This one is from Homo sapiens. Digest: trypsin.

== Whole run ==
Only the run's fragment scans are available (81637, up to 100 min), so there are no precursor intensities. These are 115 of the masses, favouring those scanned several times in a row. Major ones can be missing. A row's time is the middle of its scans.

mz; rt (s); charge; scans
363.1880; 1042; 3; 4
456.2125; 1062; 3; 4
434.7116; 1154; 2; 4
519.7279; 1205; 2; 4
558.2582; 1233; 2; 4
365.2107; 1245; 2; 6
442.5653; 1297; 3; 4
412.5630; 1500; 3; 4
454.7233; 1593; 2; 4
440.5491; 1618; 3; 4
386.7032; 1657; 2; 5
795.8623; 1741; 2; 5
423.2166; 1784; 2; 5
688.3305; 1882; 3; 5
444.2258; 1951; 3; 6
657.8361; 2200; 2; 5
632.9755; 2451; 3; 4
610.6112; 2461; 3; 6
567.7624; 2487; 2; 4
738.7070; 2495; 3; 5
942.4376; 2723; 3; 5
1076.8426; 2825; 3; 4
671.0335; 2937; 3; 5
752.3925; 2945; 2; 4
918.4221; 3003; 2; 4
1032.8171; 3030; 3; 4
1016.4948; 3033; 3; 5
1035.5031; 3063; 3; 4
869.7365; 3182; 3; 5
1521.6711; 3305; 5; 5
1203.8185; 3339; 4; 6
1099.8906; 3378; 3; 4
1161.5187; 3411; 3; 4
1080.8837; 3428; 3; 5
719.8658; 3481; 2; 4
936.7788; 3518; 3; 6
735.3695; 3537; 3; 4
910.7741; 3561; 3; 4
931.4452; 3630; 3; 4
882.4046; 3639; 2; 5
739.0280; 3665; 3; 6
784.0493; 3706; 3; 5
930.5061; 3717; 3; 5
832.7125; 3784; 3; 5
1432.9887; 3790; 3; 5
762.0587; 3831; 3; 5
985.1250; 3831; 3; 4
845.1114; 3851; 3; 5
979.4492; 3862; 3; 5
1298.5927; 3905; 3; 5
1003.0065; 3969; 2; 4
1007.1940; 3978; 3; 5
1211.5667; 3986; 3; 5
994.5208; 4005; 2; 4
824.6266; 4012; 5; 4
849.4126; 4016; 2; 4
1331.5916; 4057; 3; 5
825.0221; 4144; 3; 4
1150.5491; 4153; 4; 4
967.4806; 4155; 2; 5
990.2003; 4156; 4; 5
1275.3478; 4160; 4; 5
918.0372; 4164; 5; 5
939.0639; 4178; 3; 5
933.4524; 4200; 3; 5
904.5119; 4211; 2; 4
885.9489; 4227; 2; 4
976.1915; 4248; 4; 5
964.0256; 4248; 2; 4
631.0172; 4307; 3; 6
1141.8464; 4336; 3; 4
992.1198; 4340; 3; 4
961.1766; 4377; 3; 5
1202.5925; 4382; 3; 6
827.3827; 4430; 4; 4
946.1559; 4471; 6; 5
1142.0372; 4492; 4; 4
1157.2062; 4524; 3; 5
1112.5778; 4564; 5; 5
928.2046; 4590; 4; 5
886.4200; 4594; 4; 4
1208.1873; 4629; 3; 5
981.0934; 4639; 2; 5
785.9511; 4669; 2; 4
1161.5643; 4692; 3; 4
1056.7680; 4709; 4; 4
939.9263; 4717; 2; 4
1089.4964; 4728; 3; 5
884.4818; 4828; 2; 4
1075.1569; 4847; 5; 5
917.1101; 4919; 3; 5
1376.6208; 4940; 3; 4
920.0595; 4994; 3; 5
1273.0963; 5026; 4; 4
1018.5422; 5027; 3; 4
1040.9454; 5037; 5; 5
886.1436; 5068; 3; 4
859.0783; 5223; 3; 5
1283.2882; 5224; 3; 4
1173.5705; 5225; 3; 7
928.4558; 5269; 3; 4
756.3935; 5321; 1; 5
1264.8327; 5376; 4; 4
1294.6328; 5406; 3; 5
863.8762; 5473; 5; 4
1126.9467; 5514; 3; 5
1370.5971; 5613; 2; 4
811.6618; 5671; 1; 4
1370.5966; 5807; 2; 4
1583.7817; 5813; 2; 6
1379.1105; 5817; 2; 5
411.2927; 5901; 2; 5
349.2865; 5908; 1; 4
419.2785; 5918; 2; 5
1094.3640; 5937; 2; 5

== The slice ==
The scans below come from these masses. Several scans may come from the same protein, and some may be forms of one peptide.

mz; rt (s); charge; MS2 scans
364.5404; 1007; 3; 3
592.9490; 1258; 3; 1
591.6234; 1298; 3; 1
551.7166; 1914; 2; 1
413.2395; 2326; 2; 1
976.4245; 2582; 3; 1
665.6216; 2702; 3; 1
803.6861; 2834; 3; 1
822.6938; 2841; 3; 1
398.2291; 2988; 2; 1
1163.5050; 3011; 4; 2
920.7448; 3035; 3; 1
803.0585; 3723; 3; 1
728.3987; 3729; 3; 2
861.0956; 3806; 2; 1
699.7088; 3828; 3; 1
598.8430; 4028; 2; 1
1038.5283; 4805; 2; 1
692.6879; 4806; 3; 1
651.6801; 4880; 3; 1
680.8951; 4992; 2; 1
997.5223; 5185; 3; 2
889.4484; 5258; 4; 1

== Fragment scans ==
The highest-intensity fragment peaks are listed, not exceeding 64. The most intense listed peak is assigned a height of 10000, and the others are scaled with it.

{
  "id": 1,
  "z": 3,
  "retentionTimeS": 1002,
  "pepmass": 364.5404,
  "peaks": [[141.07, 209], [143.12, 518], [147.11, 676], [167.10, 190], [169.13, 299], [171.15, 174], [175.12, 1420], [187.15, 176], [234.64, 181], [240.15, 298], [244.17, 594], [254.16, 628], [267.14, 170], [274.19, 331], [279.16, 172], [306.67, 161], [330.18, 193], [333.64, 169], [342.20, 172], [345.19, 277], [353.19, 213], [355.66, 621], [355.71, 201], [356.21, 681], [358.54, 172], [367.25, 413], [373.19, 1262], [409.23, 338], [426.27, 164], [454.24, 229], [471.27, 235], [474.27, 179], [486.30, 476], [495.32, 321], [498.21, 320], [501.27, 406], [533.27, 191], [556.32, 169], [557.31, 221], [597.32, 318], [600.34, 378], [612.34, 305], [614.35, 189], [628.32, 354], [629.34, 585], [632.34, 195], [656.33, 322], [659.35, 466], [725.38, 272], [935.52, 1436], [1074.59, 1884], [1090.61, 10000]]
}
Peptide: RPLQEH[Carbamidomethyl]VR (prob. 75%); another sequence or form (prob. 25%)
Source protein: Agrin (AGRN, O00468), if the peptide is right
Annotation: 935.52 [y7] | 175.12 [y1] | 254.16 [b2] | 367.25 [b3] | 274.19 [y2] | 495.32 [b4] | 597.32 [y4] | 725.38 [y5] | 234.64 [y3^2] | 358.54 [prec-H2O^3]

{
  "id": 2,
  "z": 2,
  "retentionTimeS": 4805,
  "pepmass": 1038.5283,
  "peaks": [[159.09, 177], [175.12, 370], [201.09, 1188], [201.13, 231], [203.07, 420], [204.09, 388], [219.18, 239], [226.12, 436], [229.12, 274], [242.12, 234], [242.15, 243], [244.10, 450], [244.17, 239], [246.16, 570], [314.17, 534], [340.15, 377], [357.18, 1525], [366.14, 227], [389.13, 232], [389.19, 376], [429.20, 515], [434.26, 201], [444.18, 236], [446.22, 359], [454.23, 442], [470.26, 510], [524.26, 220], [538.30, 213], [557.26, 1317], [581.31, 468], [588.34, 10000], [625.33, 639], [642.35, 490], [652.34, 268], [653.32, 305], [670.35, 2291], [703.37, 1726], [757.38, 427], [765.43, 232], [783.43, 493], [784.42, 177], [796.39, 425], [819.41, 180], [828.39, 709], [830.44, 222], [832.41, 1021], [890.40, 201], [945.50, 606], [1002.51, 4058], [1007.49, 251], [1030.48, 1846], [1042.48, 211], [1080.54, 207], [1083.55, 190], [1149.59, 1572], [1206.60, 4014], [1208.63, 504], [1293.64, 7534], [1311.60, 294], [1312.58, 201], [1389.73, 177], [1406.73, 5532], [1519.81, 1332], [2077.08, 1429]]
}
Peptide: AELDQLLSGFGLEDPGSSLK (prob. 99%)
Source protein: Tensin-3 (TNS3, Q68CZ2)
Annotation: 588.34 [y6] | 1293.64 [y13] | 1406.73 [y14] | 1002.51 [y10] | 1206.60 [y12] | 670.35 [b6] | 703.37 [y7] | 1149.59 [y11] | 357.18 [internal LDQ] | 1519.81 [y15] | 557.26 [b5] | 201.09 [b2] | 832.41 [y8] | 945.50 [y9] | 314.17 [b3] | 429.20 [b4] | 470.26 [internal LDQL] | 783.43 [b7] | 642.35 [a6] | 244.10 [internal DQ] | 653.32 [b6-NH3] | 229.12 [internal LD] | 652.34 [b6-H2O] | 242.15 [internal QL] | 242.12 [internal PGS] | 765.43 [b7-H2O] | 201.13 [internal LS] | 434.26 [y4]

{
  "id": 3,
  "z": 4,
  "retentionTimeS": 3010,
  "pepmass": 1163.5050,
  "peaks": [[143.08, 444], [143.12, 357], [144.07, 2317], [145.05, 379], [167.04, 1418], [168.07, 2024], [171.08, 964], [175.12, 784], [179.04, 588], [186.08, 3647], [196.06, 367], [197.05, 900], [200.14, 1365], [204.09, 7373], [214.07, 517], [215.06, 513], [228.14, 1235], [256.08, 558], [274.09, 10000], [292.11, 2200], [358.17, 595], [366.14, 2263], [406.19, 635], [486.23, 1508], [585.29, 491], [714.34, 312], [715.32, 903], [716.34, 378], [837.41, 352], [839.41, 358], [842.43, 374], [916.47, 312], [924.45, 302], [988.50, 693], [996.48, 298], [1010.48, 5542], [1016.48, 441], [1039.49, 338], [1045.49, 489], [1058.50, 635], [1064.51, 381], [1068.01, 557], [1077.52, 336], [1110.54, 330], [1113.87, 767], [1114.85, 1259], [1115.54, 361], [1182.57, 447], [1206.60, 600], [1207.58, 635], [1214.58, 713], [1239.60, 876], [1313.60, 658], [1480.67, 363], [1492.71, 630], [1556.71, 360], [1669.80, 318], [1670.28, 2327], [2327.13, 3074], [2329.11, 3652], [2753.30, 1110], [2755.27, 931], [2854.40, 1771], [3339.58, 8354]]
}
Peptide: NLEEVEFC[Carbamidomethyl]VEDKPGTHFTPVPPTPPDAC[Carbamidomethyl]R with O-linked sugar of composition HexNAc2Hex2NeuAc2 (+1312.455 Da); the site is not settled (prob. 90%)
Source protein: Agrin (AGRN, O00468)
Annotation: 274.09 [ox NeuAc-H2O] | 204.09 [ox HexNAc] | 1010.48 [y9] | 2329.11 [b20] | 186.08 [ox HexNAc-H2O] | 144.07 [ox HexNAc fragment] | 366.14 [ox HexHexNAc] | 292.11 [ox NeuAc] | 168.07 [ox HexNAc-2H2O] | 486.23 [b4] | 200.14 [a2] | 228.14 [b2] | 715.32 [y6] | 1239.60 [y22^2] | 175.12 [y1] | 406.19 [y3] | 1206.60 [y11] | 358.17 [y6^2] | 585.29 [b5] | 1016.48 [b17^2] | 1669.80 [Y0^2] | 714.34 [b6]

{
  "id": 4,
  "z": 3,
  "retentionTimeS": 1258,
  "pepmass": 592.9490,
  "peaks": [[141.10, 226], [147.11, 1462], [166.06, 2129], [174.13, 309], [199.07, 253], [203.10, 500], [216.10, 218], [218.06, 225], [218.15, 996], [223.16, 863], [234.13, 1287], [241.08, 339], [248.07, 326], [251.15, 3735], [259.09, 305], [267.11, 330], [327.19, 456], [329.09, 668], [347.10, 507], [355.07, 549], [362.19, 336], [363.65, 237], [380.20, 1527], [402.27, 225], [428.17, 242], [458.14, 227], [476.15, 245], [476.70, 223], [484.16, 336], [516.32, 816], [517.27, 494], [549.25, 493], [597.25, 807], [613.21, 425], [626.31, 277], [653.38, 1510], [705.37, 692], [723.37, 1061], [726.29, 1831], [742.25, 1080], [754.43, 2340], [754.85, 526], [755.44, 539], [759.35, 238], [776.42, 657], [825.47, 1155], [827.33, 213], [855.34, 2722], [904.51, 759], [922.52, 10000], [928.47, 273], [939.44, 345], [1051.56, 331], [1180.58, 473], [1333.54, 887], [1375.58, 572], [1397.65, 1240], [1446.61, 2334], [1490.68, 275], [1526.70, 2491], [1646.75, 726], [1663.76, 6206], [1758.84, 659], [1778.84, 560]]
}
Peptide: IHEGC[Carbamidomethyl]EEPATHNALAK (prob. 99%)
Source protein: Clathrin heavy chain 1 (CLTC, Q00610)
Annotation: 922.52 [y9] | 1663.76 [y15] | 251.15 [b2] | 855.34 [b7] | 1526.70 [y14] | 754.43 [y7] | 1446.61 [b13] | 726.29 [b6] | 380.20 [b3] | 653.38 [y6] | 147.11 [y1] | 1397.65 [y13] | 825.47 [y8] | 218.15 [y2] | 223.16 [a2] | 516.32 [y5] | 597.25 [b5] | 904.51 [y9-H2O] | 329.09 [internal EGC[Carbamidomethyl]-H2O] | 1375.58 [b12] | 754.85 [y14-H2O^2] | 347.10 [internal EGC[Carbamidomethyl]] | 327.19 [y6^2] | 241.08 [internal EE-H2O] | 362.19 [b3-H2O] | 484.16 [internal HEGC[Carbamidomethyl]] | 1051.56 [y10] | 267.11 [internal HE] | 259.09 [internal EE] | 476.15 [internal EGC[Carbamidomethyl]E] | 428.17 [b7^2] | 363.65 [b6^2] | 218.06 [internal GC[Carbamidomethyl]] | 402.27 [y4] | 476.70 [b8^2]

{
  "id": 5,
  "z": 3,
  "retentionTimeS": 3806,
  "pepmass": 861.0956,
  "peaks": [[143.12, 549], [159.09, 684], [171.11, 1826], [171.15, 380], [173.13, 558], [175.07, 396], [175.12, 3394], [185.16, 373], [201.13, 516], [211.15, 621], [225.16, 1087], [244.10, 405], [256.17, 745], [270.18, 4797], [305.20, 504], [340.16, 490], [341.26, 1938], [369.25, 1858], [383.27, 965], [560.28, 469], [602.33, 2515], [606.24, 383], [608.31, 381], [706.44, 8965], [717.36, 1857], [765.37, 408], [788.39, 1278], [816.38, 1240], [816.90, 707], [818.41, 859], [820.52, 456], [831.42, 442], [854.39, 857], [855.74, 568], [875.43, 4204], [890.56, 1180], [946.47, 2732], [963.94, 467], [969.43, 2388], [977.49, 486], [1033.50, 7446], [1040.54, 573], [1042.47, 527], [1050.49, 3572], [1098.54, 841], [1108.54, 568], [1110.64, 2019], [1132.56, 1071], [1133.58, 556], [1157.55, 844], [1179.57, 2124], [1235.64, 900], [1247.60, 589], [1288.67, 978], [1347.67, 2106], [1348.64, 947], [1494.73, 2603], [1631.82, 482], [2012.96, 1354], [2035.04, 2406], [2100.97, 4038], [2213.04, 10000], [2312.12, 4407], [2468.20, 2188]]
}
Peptide: IGVVISSYMHFTNVSASADQALDR (prob. 99%)
Source protein: Tensin-3 (TNS3, Q68CZ2)
Annotation: 2213.04 [y20] | 1033.50 [y10] | 270.18 [b3] | 2312.12 [y21] | 875.43 [y8] | 1050.49 [y19^2] | 175.12 [y1] | 946.47 [y9] | 1494.73 [y14] | 602.33 [y5] | 2468.20 [y23] | 1347.67 [y13] | 341.26 [a4] | 369.25 [b4] | 717.36 [y6] | 171.11 [b2] | 788.39 [y7] | 1132.56 [y11] | 818.41 [b15^2] | 256.17 [internal GVV] | 173.13 [internal IS-CO] | 143.12 [a2] | 201.13 [internal IS] | 244.10 [internal DQ] | 175.07 [internal SS]

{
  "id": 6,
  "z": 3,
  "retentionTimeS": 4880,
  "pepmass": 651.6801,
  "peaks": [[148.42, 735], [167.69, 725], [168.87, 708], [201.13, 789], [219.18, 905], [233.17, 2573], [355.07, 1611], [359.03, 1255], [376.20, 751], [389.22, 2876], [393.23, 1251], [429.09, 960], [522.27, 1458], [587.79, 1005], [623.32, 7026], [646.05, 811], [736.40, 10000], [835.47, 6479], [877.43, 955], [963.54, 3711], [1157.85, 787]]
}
Peptide: FIQVC[Carbamidomethyl]TQLQVLTEAFR (prob. 99%)
Source protein: Peflin (PEF1, Q9UBV8)
Annotation: 736.40 [y6] | 623.32 [y5] | 835.47 [y7] | 963.54 [y8] | 389.22 [b3] | 233.17 [a2] | 522.27 [y4] | 393.23 [y3] | 877.43 [b7] | 376.20 [y3-NH3]

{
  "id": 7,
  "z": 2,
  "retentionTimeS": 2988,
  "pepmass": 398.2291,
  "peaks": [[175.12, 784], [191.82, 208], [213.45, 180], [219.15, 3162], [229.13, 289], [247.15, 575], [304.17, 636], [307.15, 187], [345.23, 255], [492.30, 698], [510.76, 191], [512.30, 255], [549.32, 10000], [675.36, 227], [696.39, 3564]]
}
Peptide: VFGFVAR (prob. 99%)
Source protein: Tensin-3 (TNS3, Q68CZ2)
Annotation: 549.32 [y5] | 696.39 [y6] | 219.15 [a2] | 175.12 [y1] | 492.30 [y4] | 304.17 [b3] | 247.15 [b2] | 229.13 [b2-H2O] | 345.23 [y3]

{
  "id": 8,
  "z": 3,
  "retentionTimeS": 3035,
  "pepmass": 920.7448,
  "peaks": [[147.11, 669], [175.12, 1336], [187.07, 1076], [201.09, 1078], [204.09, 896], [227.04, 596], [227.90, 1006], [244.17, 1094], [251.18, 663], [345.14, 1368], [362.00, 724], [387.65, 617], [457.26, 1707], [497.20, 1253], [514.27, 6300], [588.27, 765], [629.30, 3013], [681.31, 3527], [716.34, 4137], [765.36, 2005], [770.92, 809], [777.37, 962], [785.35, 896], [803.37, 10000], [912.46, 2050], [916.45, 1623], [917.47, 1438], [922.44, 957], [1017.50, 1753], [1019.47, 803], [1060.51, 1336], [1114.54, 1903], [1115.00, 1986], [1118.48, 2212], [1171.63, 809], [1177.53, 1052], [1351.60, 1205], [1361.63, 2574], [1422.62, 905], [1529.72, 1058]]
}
Peptide: ADASSTPSFQQAFASSC[Carbamidomethyl]TISSN[Deamidated]GPGQR (prob. 99%)
Source protein: Tensin-3 (TNS3, Q68CZ2)
Annotation: 803.37 [y8] | 514.27 [y5] | 716.34 [y7] | 629.30 [y6] | 1017.50 [y10] | 457.26 [y4] | 916.45 [y9] | 345.14 [b4] | 175.12 [y1] | 1351.60 [y13] | 187.07 [b2] | 1177.53 [y11] | 1422.62 [y14] | 785.35 [y15^2]

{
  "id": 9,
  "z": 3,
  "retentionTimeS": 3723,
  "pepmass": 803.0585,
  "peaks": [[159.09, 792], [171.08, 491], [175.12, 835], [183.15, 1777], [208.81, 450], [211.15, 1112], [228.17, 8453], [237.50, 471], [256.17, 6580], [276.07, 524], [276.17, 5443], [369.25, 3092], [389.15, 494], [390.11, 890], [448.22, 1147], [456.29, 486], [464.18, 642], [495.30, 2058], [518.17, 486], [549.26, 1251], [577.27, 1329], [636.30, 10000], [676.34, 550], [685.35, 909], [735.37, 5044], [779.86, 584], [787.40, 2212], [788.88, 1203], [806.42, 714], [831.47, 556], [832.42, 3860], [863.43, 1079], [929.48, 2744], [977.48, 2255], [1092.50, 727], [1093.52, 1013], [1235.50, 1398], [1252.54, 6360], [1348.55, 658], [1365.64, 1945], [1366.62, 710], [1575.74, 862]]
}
Peptide: [Carbamidomethyl]-VVISGFGDPLIC[Carbamidomethyl]DNQVSTGDTR (prob. 75%); another sequence or form (prob. 25%)
Source protein: Agrin (AGRN, O00468), if the peptide is right
Annotation: 636.30 [y6] | 228.17 [a2] | 256.17 [b2] | 1252.54 [y11] | 276.17 [y2] | 735.37 [y7] | 832.42 [b8] | 369.25 [b3] | 929.48 [b9] | 977.48 [y9] | 495.30 [b5-H2O] | 1365.64 [y12] | 183.15 [internal PL-CO] | 1235.50 [y11-NH3] | 549.26 [y5] | 448.22 [y4] | 211.15 [internal PL] | 863.43 [y8] | 390.11 [internal C[Carbamidomethyl]DN] | 1575.74 [y14] | 175.12 [y1] | 1092.50 [y10] | 779.86 [y14-NH3^2] | 276.07 [internal C[Carbamidomethyl]D] | 389.15 [internal IC[Carbamidomethyl]D] | 456.29 [b4] | 518.17 [internal C[Carbamidomethyl]DNQ]

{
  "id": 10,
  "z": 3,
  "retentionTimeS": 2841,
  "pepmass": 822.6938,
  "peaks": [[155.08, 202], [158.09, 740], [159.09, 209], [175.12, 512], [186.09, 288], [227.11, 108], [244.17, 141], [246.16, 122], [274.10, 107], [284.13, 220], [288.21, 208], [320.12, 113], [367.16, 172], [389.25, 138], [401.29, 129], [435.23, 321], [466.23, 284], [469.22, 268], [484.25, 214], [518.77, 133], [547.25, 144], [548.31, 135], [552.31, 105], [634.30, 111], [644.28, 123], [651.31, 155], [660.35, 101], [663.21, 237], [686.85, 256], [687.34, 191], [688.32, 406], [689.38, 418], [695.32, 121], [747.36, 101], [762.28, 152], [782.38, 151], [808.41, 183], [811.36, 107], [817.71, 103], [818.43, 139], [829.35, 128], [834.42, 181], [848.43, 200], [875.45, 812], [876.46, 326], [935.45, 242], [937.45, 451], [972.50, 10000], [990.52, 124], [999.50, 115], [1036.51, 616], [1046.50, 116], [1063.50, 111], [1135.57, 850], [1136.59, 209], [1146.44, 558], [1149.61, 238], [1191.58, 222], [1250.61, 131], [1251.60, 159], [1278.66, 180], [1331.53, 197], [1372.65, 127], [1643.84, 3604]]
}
Peptide: [Carbamidomethyl]-GAPEGTVC[Carbamidomethyl]GSDGADYPGEC[Carbamidomethyl]QLLR (prob. 35%); another sequence or form (prob. 65%)
Source protein: Agrin (AGRN, O00468), if the peptide is right
Annotation: 972.50 [y8] | 1135.57 [y9] | 875.45 [y7] | 158.09 [a2] | 175.12 [y1] | 689.38 [y5] | 186.09 [b2] | 284.13 [internal PEG] | 484.25 [internal PEGTV] | 288.21 [y2] | 155.08 [internal PG] | 1331.53 [b14] | 651.31 [b7-H2O] | 818.43 [y6] | 1250.61 [y10] | 401.29 [y3] | 829.35 [b8] | 227.11 [internal PE]

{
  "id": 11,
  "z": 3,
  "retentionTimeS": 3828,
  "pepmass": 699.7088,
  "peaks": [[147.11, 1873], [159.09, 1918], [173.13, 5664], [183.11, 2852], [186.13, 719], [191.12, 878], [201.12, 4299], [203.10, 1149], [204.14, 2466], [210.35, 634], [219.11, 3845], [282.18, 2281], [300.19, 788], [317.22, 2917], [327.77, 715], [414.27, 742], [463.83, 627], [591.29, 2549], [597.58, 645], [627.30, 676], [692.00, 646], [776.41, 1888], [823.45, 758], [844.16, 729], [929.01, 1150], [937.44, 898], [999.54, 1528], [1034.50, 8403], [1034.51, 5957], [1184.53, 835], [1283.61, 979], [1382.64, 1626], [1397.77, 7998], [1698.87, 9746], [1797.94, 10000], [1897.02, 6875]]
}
Peptide: no confident match

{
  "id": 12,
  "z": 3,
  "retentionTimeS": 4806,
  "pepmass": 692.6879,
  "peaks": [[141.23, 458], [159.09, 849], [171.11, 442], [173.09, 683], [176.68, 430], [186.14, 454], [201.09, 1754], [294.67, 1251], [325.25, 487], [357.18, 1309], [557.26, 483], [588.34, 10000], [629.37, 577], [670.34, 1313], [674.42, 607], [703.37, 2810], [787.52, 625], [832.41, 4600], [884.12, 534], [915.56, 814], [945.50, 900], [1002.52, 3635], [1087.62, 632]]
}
Same neutral mass as scan 2, in a different charge state and at about the same time. The peaks in common include scan 2's b2, b5, y6, y7, y8, y9 and y10.
Peptide: AELDQLLSGFGLEDPGSSLK (prob. 90%)
Source protein: Tensin-3 (TNS3, Q68CZ2)
Annotation: 588.34 [y6] | 832.41 [y8] | 1002.52 [y10] | 703.37 [y7] | 201.09 [b2] | 357.18 [internal LDQ] | 294.67 [y6^2] | 945.50 [y9] | 173.09 [a2] | 557.26 [b5] | 171.11 [internal GL]

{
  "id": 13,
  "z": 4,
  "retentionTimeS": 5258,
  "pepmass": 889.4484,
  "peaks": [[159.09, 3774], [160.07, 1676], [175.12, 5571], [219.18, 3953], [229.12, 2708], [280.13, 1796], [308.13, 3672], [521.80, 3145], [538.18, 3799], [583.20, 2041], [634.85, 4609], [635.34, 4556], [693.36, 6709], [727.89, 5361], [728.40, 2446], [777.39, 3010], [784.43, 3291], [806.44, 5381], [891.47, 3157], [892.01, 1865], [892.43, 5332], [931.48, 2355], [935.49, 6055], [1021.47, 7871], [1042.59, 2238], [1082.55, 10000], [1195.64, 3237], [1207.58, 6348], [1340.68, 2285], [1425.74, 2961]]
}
Peptide: AVVHTH[Carbamidomethyl]LLNPEWLVNYFGSLSVEDSLEC[Carbamidomethyl]LR (prob. 15%); AVVH[Carbamidomethyl]THLLNPEWLVNYFGSLSVEDSLEC[Carbamidomethyl]LR (prob. 15%); another sequence or form (prob. 70%)
Source protein: Clathrin heavy chain 1 (CLTC, Q00610), if the peptide is right
Annotation for the leading candidate: 1021.47 [y8] | 1207.58 [y10] | 175.12 [y1] | 727.89 [b12^2] | 892.43 [y7] | 634.85 [b11^2] | 159.09 [immonium W] | 784.43 [b13^2] | 521.80 [b9^2] | 777.39 [y6] | 229.12 [internal VE] | 1042.59 [b9] | 280.13 [y4-H2O^2]

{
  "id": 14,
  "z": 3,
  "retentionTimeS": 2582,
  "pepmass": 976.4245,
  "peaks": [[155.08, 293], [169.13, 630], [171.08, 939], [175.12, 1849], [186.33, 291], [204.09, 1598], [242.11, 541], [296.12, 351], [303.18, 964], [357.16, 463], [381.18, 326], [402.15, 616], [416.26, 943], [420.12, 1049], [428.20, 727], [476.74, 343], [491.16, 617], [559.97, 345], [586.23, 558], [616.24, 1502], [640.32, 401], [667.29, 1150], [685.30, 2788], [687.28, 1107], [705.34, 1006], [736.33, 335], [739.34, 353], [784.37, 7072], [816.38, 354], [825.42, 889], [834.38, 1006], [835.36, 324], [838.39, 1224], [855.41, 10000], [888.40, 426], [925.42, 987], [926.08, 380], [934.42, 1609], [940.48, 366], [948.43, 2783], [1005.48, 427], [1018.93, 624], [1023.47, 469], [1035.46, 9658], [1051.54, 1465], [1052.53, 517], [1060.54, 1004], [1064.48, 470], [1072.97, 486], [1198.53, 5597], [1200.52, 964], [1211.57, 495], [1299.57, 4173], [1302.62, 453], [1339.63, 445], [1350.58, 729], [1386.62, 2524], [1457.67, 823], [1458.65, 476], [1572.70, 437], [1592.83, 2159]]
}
Peptide: [Carbamidomethyl]-SPC[Carbamidomethyl]PSVVAPVC[Carbamidomethyl]GSDASTYSNEC[Carbamidomethyl]ELQR (prob. 70%); another sequence or form (prob. 30%)
Source protein: Agrin (AGRN, O00468), if the peptide is right
Annotation: 855.41 [b8] | 1035.46 [y8] | 784.37 [b7] | 1198.53 [y9] | 1299.57 [y10] | 685.30 [b6] | 948.43 [y7] | 1386.62 [y11] | 175.12 [y1] | 616.24 [internal PVC[Carbamidomethyl]GSD] | 1051.54 [b10] | 667.29 [b6-H2O] | 420.12 [internal C[Carbamidomethyl]GSD] | 705.34 [y5] | 834.38 [y6] | 303.18 [y2] | 416.26 [y3] | 1457.67 [y12] | 491.16 [internal SNEC[Carbamidomethyl]] | 402.15 [b3] | 586.23 [b5] | 242.11 [b2] | 1211.57 [b11] | 357.16 [internal PVC[Carbamidomethyl]] | 1572.70 [y13] | 640.32 [internal PC[Carbamidomethyl]PSVV] | 816.38 [y6-H2O]

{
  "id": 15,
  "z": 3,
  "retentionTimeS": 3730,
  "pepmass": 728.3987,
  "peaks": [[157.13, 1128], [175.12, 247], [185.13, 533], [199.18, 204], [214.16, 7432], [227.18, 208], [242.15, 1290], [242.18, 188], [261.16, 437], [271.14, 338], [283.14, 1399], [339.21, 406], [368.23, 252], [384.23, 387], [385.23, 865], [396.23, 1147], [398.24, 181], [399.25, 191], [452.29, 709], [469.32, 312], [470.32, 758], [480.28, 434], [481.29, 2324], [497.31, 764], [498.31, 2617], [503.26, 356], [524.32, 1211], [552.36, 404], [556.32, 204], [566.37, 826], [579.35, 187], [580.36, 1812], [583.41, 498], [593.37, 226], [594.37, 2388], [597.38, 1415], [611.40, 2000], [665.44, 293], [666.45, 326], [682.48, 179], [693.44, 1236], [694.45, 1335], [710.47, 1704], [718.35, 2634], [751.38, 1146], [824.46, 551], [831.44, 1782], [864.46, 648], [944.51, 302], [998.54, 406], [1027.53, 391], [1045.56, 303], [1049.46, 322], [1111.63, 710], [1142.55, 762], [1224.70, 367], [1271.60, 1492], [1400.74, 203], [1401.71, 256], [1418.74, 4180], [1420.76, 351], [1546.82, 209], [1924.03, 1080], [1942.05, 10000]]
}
Peptide: [Carbamidomethyl]-ALPGQLKPFETLLSQNQGGK (prob. 75%); another sequence or form (prob. 25%)
Source protein: Glutathione S-transferase P (GSTP1, P09211), if the peptide is right
Annotation: 1942.05 [y18] | 214.16 [a2] | 1418.74 [y13] | 718.35 [y7] | 831.44 [y8] | 283.14 [internal PGQ] | 242.15 [b2] | 524.32 [internal PGQLK] | 396.23 [b4] | 1924.03 [y18-H2O] | 261.16 [y3] | 339.21 [b3] | 503.26 [y5] | 1045.56 [y10] | 944.51 [y9] | 1401.71 [y13-NH3] | 368.23 [a4] | 1546.82 [y14] | 227.18 [internal LL] | 199.18 [internal LL-CO] | 1400.74 [y13-H2O]

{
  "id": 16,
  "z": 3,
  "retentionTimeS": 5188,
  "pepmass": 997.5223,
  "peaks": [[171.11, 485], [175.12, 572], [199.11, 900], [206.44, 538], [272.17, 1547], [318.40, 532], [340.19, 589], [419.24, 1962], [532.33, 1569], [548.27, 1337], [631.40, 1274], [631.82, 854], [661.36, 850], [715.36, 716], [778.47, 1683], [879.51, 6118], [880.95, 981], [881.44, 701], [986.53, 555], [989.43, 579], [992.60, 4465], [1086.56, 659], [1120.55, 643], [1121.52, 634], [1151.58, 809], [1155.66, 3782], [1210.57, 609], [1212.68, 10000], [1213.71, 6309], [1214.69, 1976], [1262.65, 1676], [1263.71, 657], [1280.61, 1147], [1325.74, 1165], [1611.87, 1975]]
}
Peptide: EPPLELKDTDAAVGDNIGYITFVLFPR (prob. 90%)
Source protein: Actin-related protein 2/3 complex subunit 2 (ARPC2, O15144)
Annotation: 1212.68 [y10] | 879.51 [y7] | 992.60 [y8] | 1155.66 [y9] | 1611.87 [y14] | 419.24 [y3] | 778.47 [y6] | 532.33 [y4] | 272.17 [y2] | 548.27 [b5-H2O] | 631.40 [y5] | 199.11 [a2] | 631.82 [b12-H2O^2] | 661.36 [b6-H2O] | 881.44 [b17-NH3^2] | 1120.55 [b10-H2O] | 340.19 [internal PLE] | 175.12 [y1] | 171.11 [internal AV]

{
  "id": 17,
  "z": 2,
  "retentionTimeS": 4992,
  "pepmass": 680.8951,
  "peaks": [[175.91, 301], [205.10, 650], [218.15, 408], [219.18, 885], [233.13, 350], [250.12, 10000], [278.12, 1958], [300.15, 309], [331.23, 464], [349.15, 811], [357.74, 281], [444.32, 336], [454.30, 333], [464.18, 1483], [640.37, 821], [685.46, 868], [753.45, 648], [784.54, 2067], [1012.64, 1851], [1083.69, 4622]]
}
Peptide: [Carbamidomethyl]-GYADIVQLLLAK (prob. 60%); another sequence or form (prob. 40%)
Source protein: Osteoclast-stimulating factor 1 (OSTF1, Q92882), if the peptide is right
Annotation: 250.12 [a2] | 1083.69 [y10] | 784.54 [y7] | 278.12 [b2] | 1012.64 [y9] | 464.18 [b4] | 685.46 [y6] | 349.15 [b3] | 331.23 [y3] | 218.15 [y2] | 444.32 [y4] | 454.30 [internal IVQL] | 300.15 [internal ADI]

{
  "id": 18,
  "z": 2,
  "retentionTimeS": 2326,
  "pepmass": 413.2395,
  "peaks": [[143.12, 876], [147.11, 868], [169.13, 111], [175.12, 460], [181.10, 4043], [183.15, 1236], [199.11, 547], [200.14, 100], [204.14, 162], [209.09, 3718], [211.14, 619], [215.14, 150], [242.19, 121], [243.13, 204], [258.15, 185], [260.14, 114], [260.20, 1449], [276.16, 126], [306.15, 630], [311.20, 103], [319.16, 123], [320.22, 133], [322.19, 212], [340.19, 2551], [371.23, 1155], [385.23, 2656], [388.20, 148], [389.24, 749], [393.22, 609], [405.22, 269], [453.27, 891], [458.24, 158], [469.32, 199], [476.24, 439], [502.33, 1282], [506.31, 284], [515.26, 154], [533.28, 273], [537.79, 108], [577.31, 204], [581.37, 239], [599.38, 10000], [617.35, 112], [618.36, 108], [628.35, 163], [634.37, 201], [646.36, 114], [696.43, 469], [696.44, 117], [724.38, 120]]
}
Peptide: EPPLELK (prob. 99%)
Source protein: Actin-related protein 2/3 complex subunit 2 (ARPC2, O15144)
Annotation: 599.38 [y5] | 209.09 [b2-H2O] | 340.19 [internal PLE] | 260.20 [y2] | 502.33 [y4] | 183.15 [internal PL-CO] | 371.23 [y3-H2O] | 453.27 [internal PLEL] | 147.11 [y1] | 389.24 [y3] | 306.15 [b3-H2O] | 211.14 [internal PL] | 199.11 [a2] | 696.43 [y6] | 581.37 [y5-H2O] | 243.13 [internal LE] | 215.14 [internal LE-CO] | 242.19 [y2-H2O]

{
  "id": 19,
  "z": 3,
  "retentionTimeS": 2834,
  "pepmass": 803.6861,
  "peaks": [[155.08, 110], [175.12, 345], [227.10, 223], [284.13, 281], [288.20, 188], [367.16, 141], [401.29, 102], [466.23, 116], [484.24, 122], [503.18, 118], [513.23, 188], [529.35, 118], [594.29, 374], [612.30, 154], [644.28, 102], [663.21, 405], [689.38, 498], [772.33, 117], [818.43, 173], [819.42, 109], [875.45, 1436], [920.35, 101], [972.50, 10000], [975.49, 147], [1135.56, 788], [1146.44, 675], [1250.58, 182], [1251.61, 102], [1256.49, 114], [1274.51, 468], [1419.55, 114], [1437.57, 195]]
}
Peptide: GAPEGTVC[Carbamidomethyl]GSDGADYPGEC[Carbamidomethyl]QLLR (prob. 99%)
Source protein: Agrin (AGRN, O00468)
Annotation: 972.50 [y8] | 875.45 [y7] | 1135.56 [y9] | 689.38 [y5] | 1274.51 [b14] | 594.29 [b7-H2O] | 175.12 [y1] | 284.13 [internal PEG] | 227.10 [internal PE] | 1437.57 [b15] | 288.20 [y2] | 513.23 [b6] | 1250.58 [y10] | 818.43 [y6] | 612.30 [b7] | 484.24 [internal PEGTV] | 529.35 [y4] | 772.33 [b8] | 1256.49 [b14-H2O] | 1419.55 [b15-H2O] | 155.08 [internal PG] | 644.28 [internal PEGTVC[Carbamidomethyl]] | 401.29 [y3]

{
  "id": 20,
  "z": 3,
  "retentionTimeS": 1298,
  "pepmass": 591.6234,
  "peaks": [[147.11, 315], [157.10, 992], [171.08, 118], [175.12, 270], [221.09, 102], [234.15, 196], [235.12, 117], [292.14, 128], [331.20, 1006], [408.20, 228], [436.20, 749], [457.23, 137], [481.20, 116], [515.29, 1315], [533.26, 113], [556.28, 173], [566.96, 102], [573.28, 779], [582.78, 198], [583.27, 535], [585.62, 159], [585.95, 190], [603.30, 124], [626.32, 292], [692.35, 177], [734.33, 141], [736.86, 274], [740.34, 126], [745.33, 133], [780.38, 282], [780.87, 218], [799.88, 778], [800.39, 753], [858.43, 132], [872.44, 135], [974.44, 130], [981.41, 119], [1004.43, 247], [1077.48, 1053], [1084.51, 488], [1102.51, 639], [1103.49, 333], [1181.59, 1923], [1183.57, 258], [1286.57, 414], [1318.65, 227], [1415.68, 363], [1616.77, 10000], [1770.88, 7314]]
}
Peptide: GVGSGPHPPDTQQPSPSK (prob. 99%)
Source protein: Tensin-3 (TNS3, Q68CZ2)
Annotation: 1616.77 [y16] | 1181.59 [y11] | 515.29 [y5] | 331.20 [y3] | 157.10 [b2] | 799.88 [y16-H2O^2] | 800.39 [y16-NH3^2] | 1415.68 [y13] | 147.11 [y1] | 626.32 [y6-NH3] | 780.38 [y15^2] | 736.86 [y14^2] | 1318.65 [y12] | 582.78 [y11-NH3^2] | 234.15 [y2] | 585.95 [prec-NH3^3] | 585.62 [prec-H2O^3] | 872.44 [y8] | 858.43 [y17^2] | 292.14 [internal GPH] | 235.12 [internal PH]

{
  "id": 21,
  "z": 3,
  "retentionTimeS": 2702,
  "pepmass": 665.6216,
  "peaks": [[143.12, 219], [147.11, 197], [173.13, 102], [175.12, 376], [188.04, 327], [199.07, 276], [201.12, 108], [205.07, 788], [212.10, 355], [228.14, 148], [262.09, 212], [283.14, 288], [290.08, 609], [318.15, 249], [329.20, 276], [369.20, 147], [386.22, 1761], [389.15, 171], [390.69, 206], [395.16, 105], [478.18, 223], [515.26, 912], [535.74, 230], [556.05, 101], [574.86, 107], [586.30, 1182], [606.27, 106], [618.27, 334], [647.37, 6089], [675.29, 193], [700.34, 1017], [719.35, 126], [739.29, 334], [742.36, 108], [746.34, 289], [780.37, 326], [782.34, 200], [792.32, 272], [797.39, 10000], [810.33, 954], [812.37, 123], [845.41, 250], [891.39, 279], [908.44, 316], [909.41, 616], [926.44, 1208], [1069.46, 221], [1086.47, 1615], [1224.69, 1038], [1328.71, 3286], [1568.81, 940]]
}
Peptide: GM[Oxidation]LC[Carbamidomethyl]GFGAVC[Carbamidomethyl]EPNAEGPGR (prob. 99%)
Source protein: Agrin (AGRN, O00468)
Annotation: 797.39 [y8] | 386.22 [y4] | 1086.47 [y10] | 926.44 [y9] | 586.30 [y6] | 700.34 [y7] | 810.33 [b8] | 515.26 [y5] | 205.07 [b2] | 909.41 [b9] | 290.08 [internal C[Carbamidomethyl]E] | 175.12 [y1] | 212.10 [internal PN] | 739.29 [b7] | 618.27 [b6-CH4SO] | 780.37 [y8-NH3] | 908.44 [y9-H2O] | 746.34 [b8-CH4SO] | 283.14 [internal PNA] | 891.39 [b9-H2O] | 329.20 [y3] | 792.32 [b8-H2O] | 318.15 [b3] | 478.18 [b4] | 262.09 [internal C[Carbamidomethyl]E-CO] | 390.69 [y8-NH3^2] | 782.34 [a8] | 675.29 [b7-CH4SO] | 389.15 [internal VC[Carbamidomethyl]E] | 228.14 [internal GAV] | 369.20 [y4-NH3]

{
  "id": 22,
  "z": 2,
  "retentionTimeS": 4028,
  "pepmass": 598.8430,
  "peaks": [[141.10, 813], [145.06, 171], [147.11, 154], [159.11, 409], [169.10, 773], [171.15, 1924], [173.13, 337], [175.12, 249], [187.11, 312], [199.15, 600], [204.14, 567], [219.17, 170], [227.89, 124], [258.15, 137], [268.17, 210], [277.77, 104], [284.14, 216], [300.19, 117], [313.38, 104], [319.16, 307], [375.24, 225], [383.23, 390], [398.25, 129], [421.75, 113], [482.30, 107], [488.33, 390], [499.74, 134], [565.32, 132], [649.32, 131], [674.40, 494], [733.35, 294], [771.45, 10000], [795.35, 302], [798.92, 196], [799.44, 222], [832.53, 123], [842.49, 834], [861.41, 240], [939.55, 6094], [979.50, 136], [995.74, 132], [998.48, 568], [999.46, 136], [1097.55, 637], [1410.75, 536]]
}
Peptide: SGLPAPWISLR (prob. 99%)
Source protein: IgG receptor FcRn large subunit p51 (FCGRT, P55899)
Annotation: 771.45 [y6] | 939.55 [y8] | 842.49 [y7] | 141.10 [internal PA-CO] | 169.10 [internal PA] | 674.40 [y5] | 488.33 [y4] | 175.12 [y1] | 375.24 [y3] | 284.14 [internal PW] | 268.17 [internal GLP] | 145.06 [b2] | 258.15 [b3] | 565.32 [internal PAPWI] | 421.75 [y7^2]

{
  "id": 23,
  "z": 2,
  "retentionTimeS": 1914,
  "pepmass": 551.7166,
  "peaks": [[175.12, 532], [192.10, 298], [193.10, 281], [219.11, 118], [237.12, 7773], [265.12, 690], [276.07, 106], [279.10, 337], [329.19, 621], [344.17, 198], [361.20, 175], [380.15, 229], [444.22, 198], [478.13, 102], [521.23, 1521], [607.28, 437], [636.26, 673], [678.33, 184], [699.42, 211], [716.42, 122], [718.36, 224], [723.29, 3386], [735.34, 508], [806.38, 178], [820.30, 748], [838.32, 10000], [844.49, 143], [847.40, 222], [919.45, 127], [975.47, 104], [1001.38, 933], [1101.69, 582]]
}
Peptide: TYDSDC[Carbamidomethyl]WR (prob. 99%)
Source protein: Agrin (AGRN, O00468)
Annotation: 838.32 [y6] | 237.12 [a2] | 723.29 [y5] | 521.23 [y3] | 1001.38 [y7] | 265.12 [b2] | 636.26 [y4] | 175.12 [y1] | 279.10 [internal YD] | 380.15 [b3] | 344.17 [y2-NH3] | 361.20 [y2] | 276.07 [internal DC[Carbamidomethyl]] | 478.13 [internal DSDC[Carbamidomethyl]]

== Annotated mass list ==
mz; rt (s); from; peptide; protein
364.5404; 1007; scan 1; RPLQEH[Carbamidomethyl]VR (uncertain); AGRN, if the peptide is right
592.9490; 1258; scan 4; IHEGC[Carbamidomethyl]EEPATHNALAK; CLTC
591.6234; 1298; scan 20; GVGSGPHPPDTQQPSPSK; TNS3
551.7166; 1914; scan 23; TYDSDC[Carbamidomethyl]WR; AGRN
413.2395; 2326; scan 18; EPPLELK; ARPC2
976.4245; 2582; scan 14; [Carbamidomethyl]-SPC[Carbamidomethyl]PSVVAPVC[Carbamidomethyl]GSDASTYSNEC[Carbamidomethyl]ELQR (uncertain); AGRN, if the peptide is right
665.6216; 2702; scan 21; GM[Oxidation]LC[Carbamidomethyl]GFGAVC[Carbamidomethyl]EPNAEGPGR; AGRN
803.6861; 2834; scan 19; GAPEGTVC[Carbamidomethyl]GSDGADYPGEC[Carbamidomethyl]QLLR; AGRN
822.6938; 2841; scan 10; [Carbamidomethyl]-GAPEGTVC[Carbamidomethyl]GSDGADYPGEC[Carbamidomethyl]QLLR (only a guess); AGRN, if the peptide is right
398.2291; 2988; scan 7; VFGFVAR; TNS3
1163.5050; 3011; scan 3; NLEEVEFC[Carbamidomethyl]VEDKPGTHFTPVPPTPPDAC[Carbamidomethyl]R + O-linked sugar of composition HexNAc2Hex2NeuAc2 (+1312.455 Da) (site open); AGRN
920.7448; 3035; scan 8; ADASSTPSFQQAFASSC[Carbamidomethyl]TISSN[Deamidated]GPGQR; TNS3
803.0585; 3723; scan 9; [Carbamidomethyl]-VVISGFGDPLIC[Carbamidomethyl]DNQVSTGDTR (uncertain); AGRN, if the peptide is right
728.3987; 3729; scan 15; [Carbamidomethyl]-ALPGQLKPFETLLSQNQGGK (uncertain); GSTP1, if the peptide is right
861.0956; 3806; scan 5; IGVVISSYMHFTNVSASADQALDR; TNS3
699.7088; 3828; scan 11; unassigned; -
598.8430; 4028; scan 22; SGLPAPWISLR; FCGRT
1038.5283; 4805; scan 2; AELDQLLSGFGLEDPGSSLK; TNS3
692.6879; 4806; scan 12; AELDQLLSGFGLEDPGSSLK; TNS3
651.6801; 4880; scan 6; FIQVC[Carbamidomethyl]TQLQVLTEAFR; PEF1
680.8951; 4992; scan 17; [Carbamidomethyl]-GYADIVQLLLAK (uncertain); OSTF1, if the peptide is right
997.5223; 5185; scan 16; EPPLELKDTDAAVGDNIGYITFVLFPR; ARPC2
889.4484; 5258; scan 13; AVVHTH[Carbamidomethyl]LLNPEWLVNYFGSLSVEDSLEC[Carbamidomethyl]LR (only a guess); CLTC, if the peptide is right

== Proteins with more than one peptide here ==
- Scans 2, 5, 7, 8, 12 and 20: 5 peptides of Tensin-3 (TNS3, Q68CZ2). These scans cover residues 114-137, 423-442, 646-663, 912-938 and 1399-1405 of its 1445 residues.
- Scans 3, 19, 21 and 23: 4 peptides of Agrin (AGRN, O00468). These scans cover residues 145-192, 278-300 and 435-442 of its 2068 residues. Scans 1, 9, 10 and 14 may belong here too.
- Scans 16 and 18: 2 peptides of Actin-related protein 2/3 complex subunit 2 (ARPC2, O15144). These scans cover residues 204-230 of its 300 residues.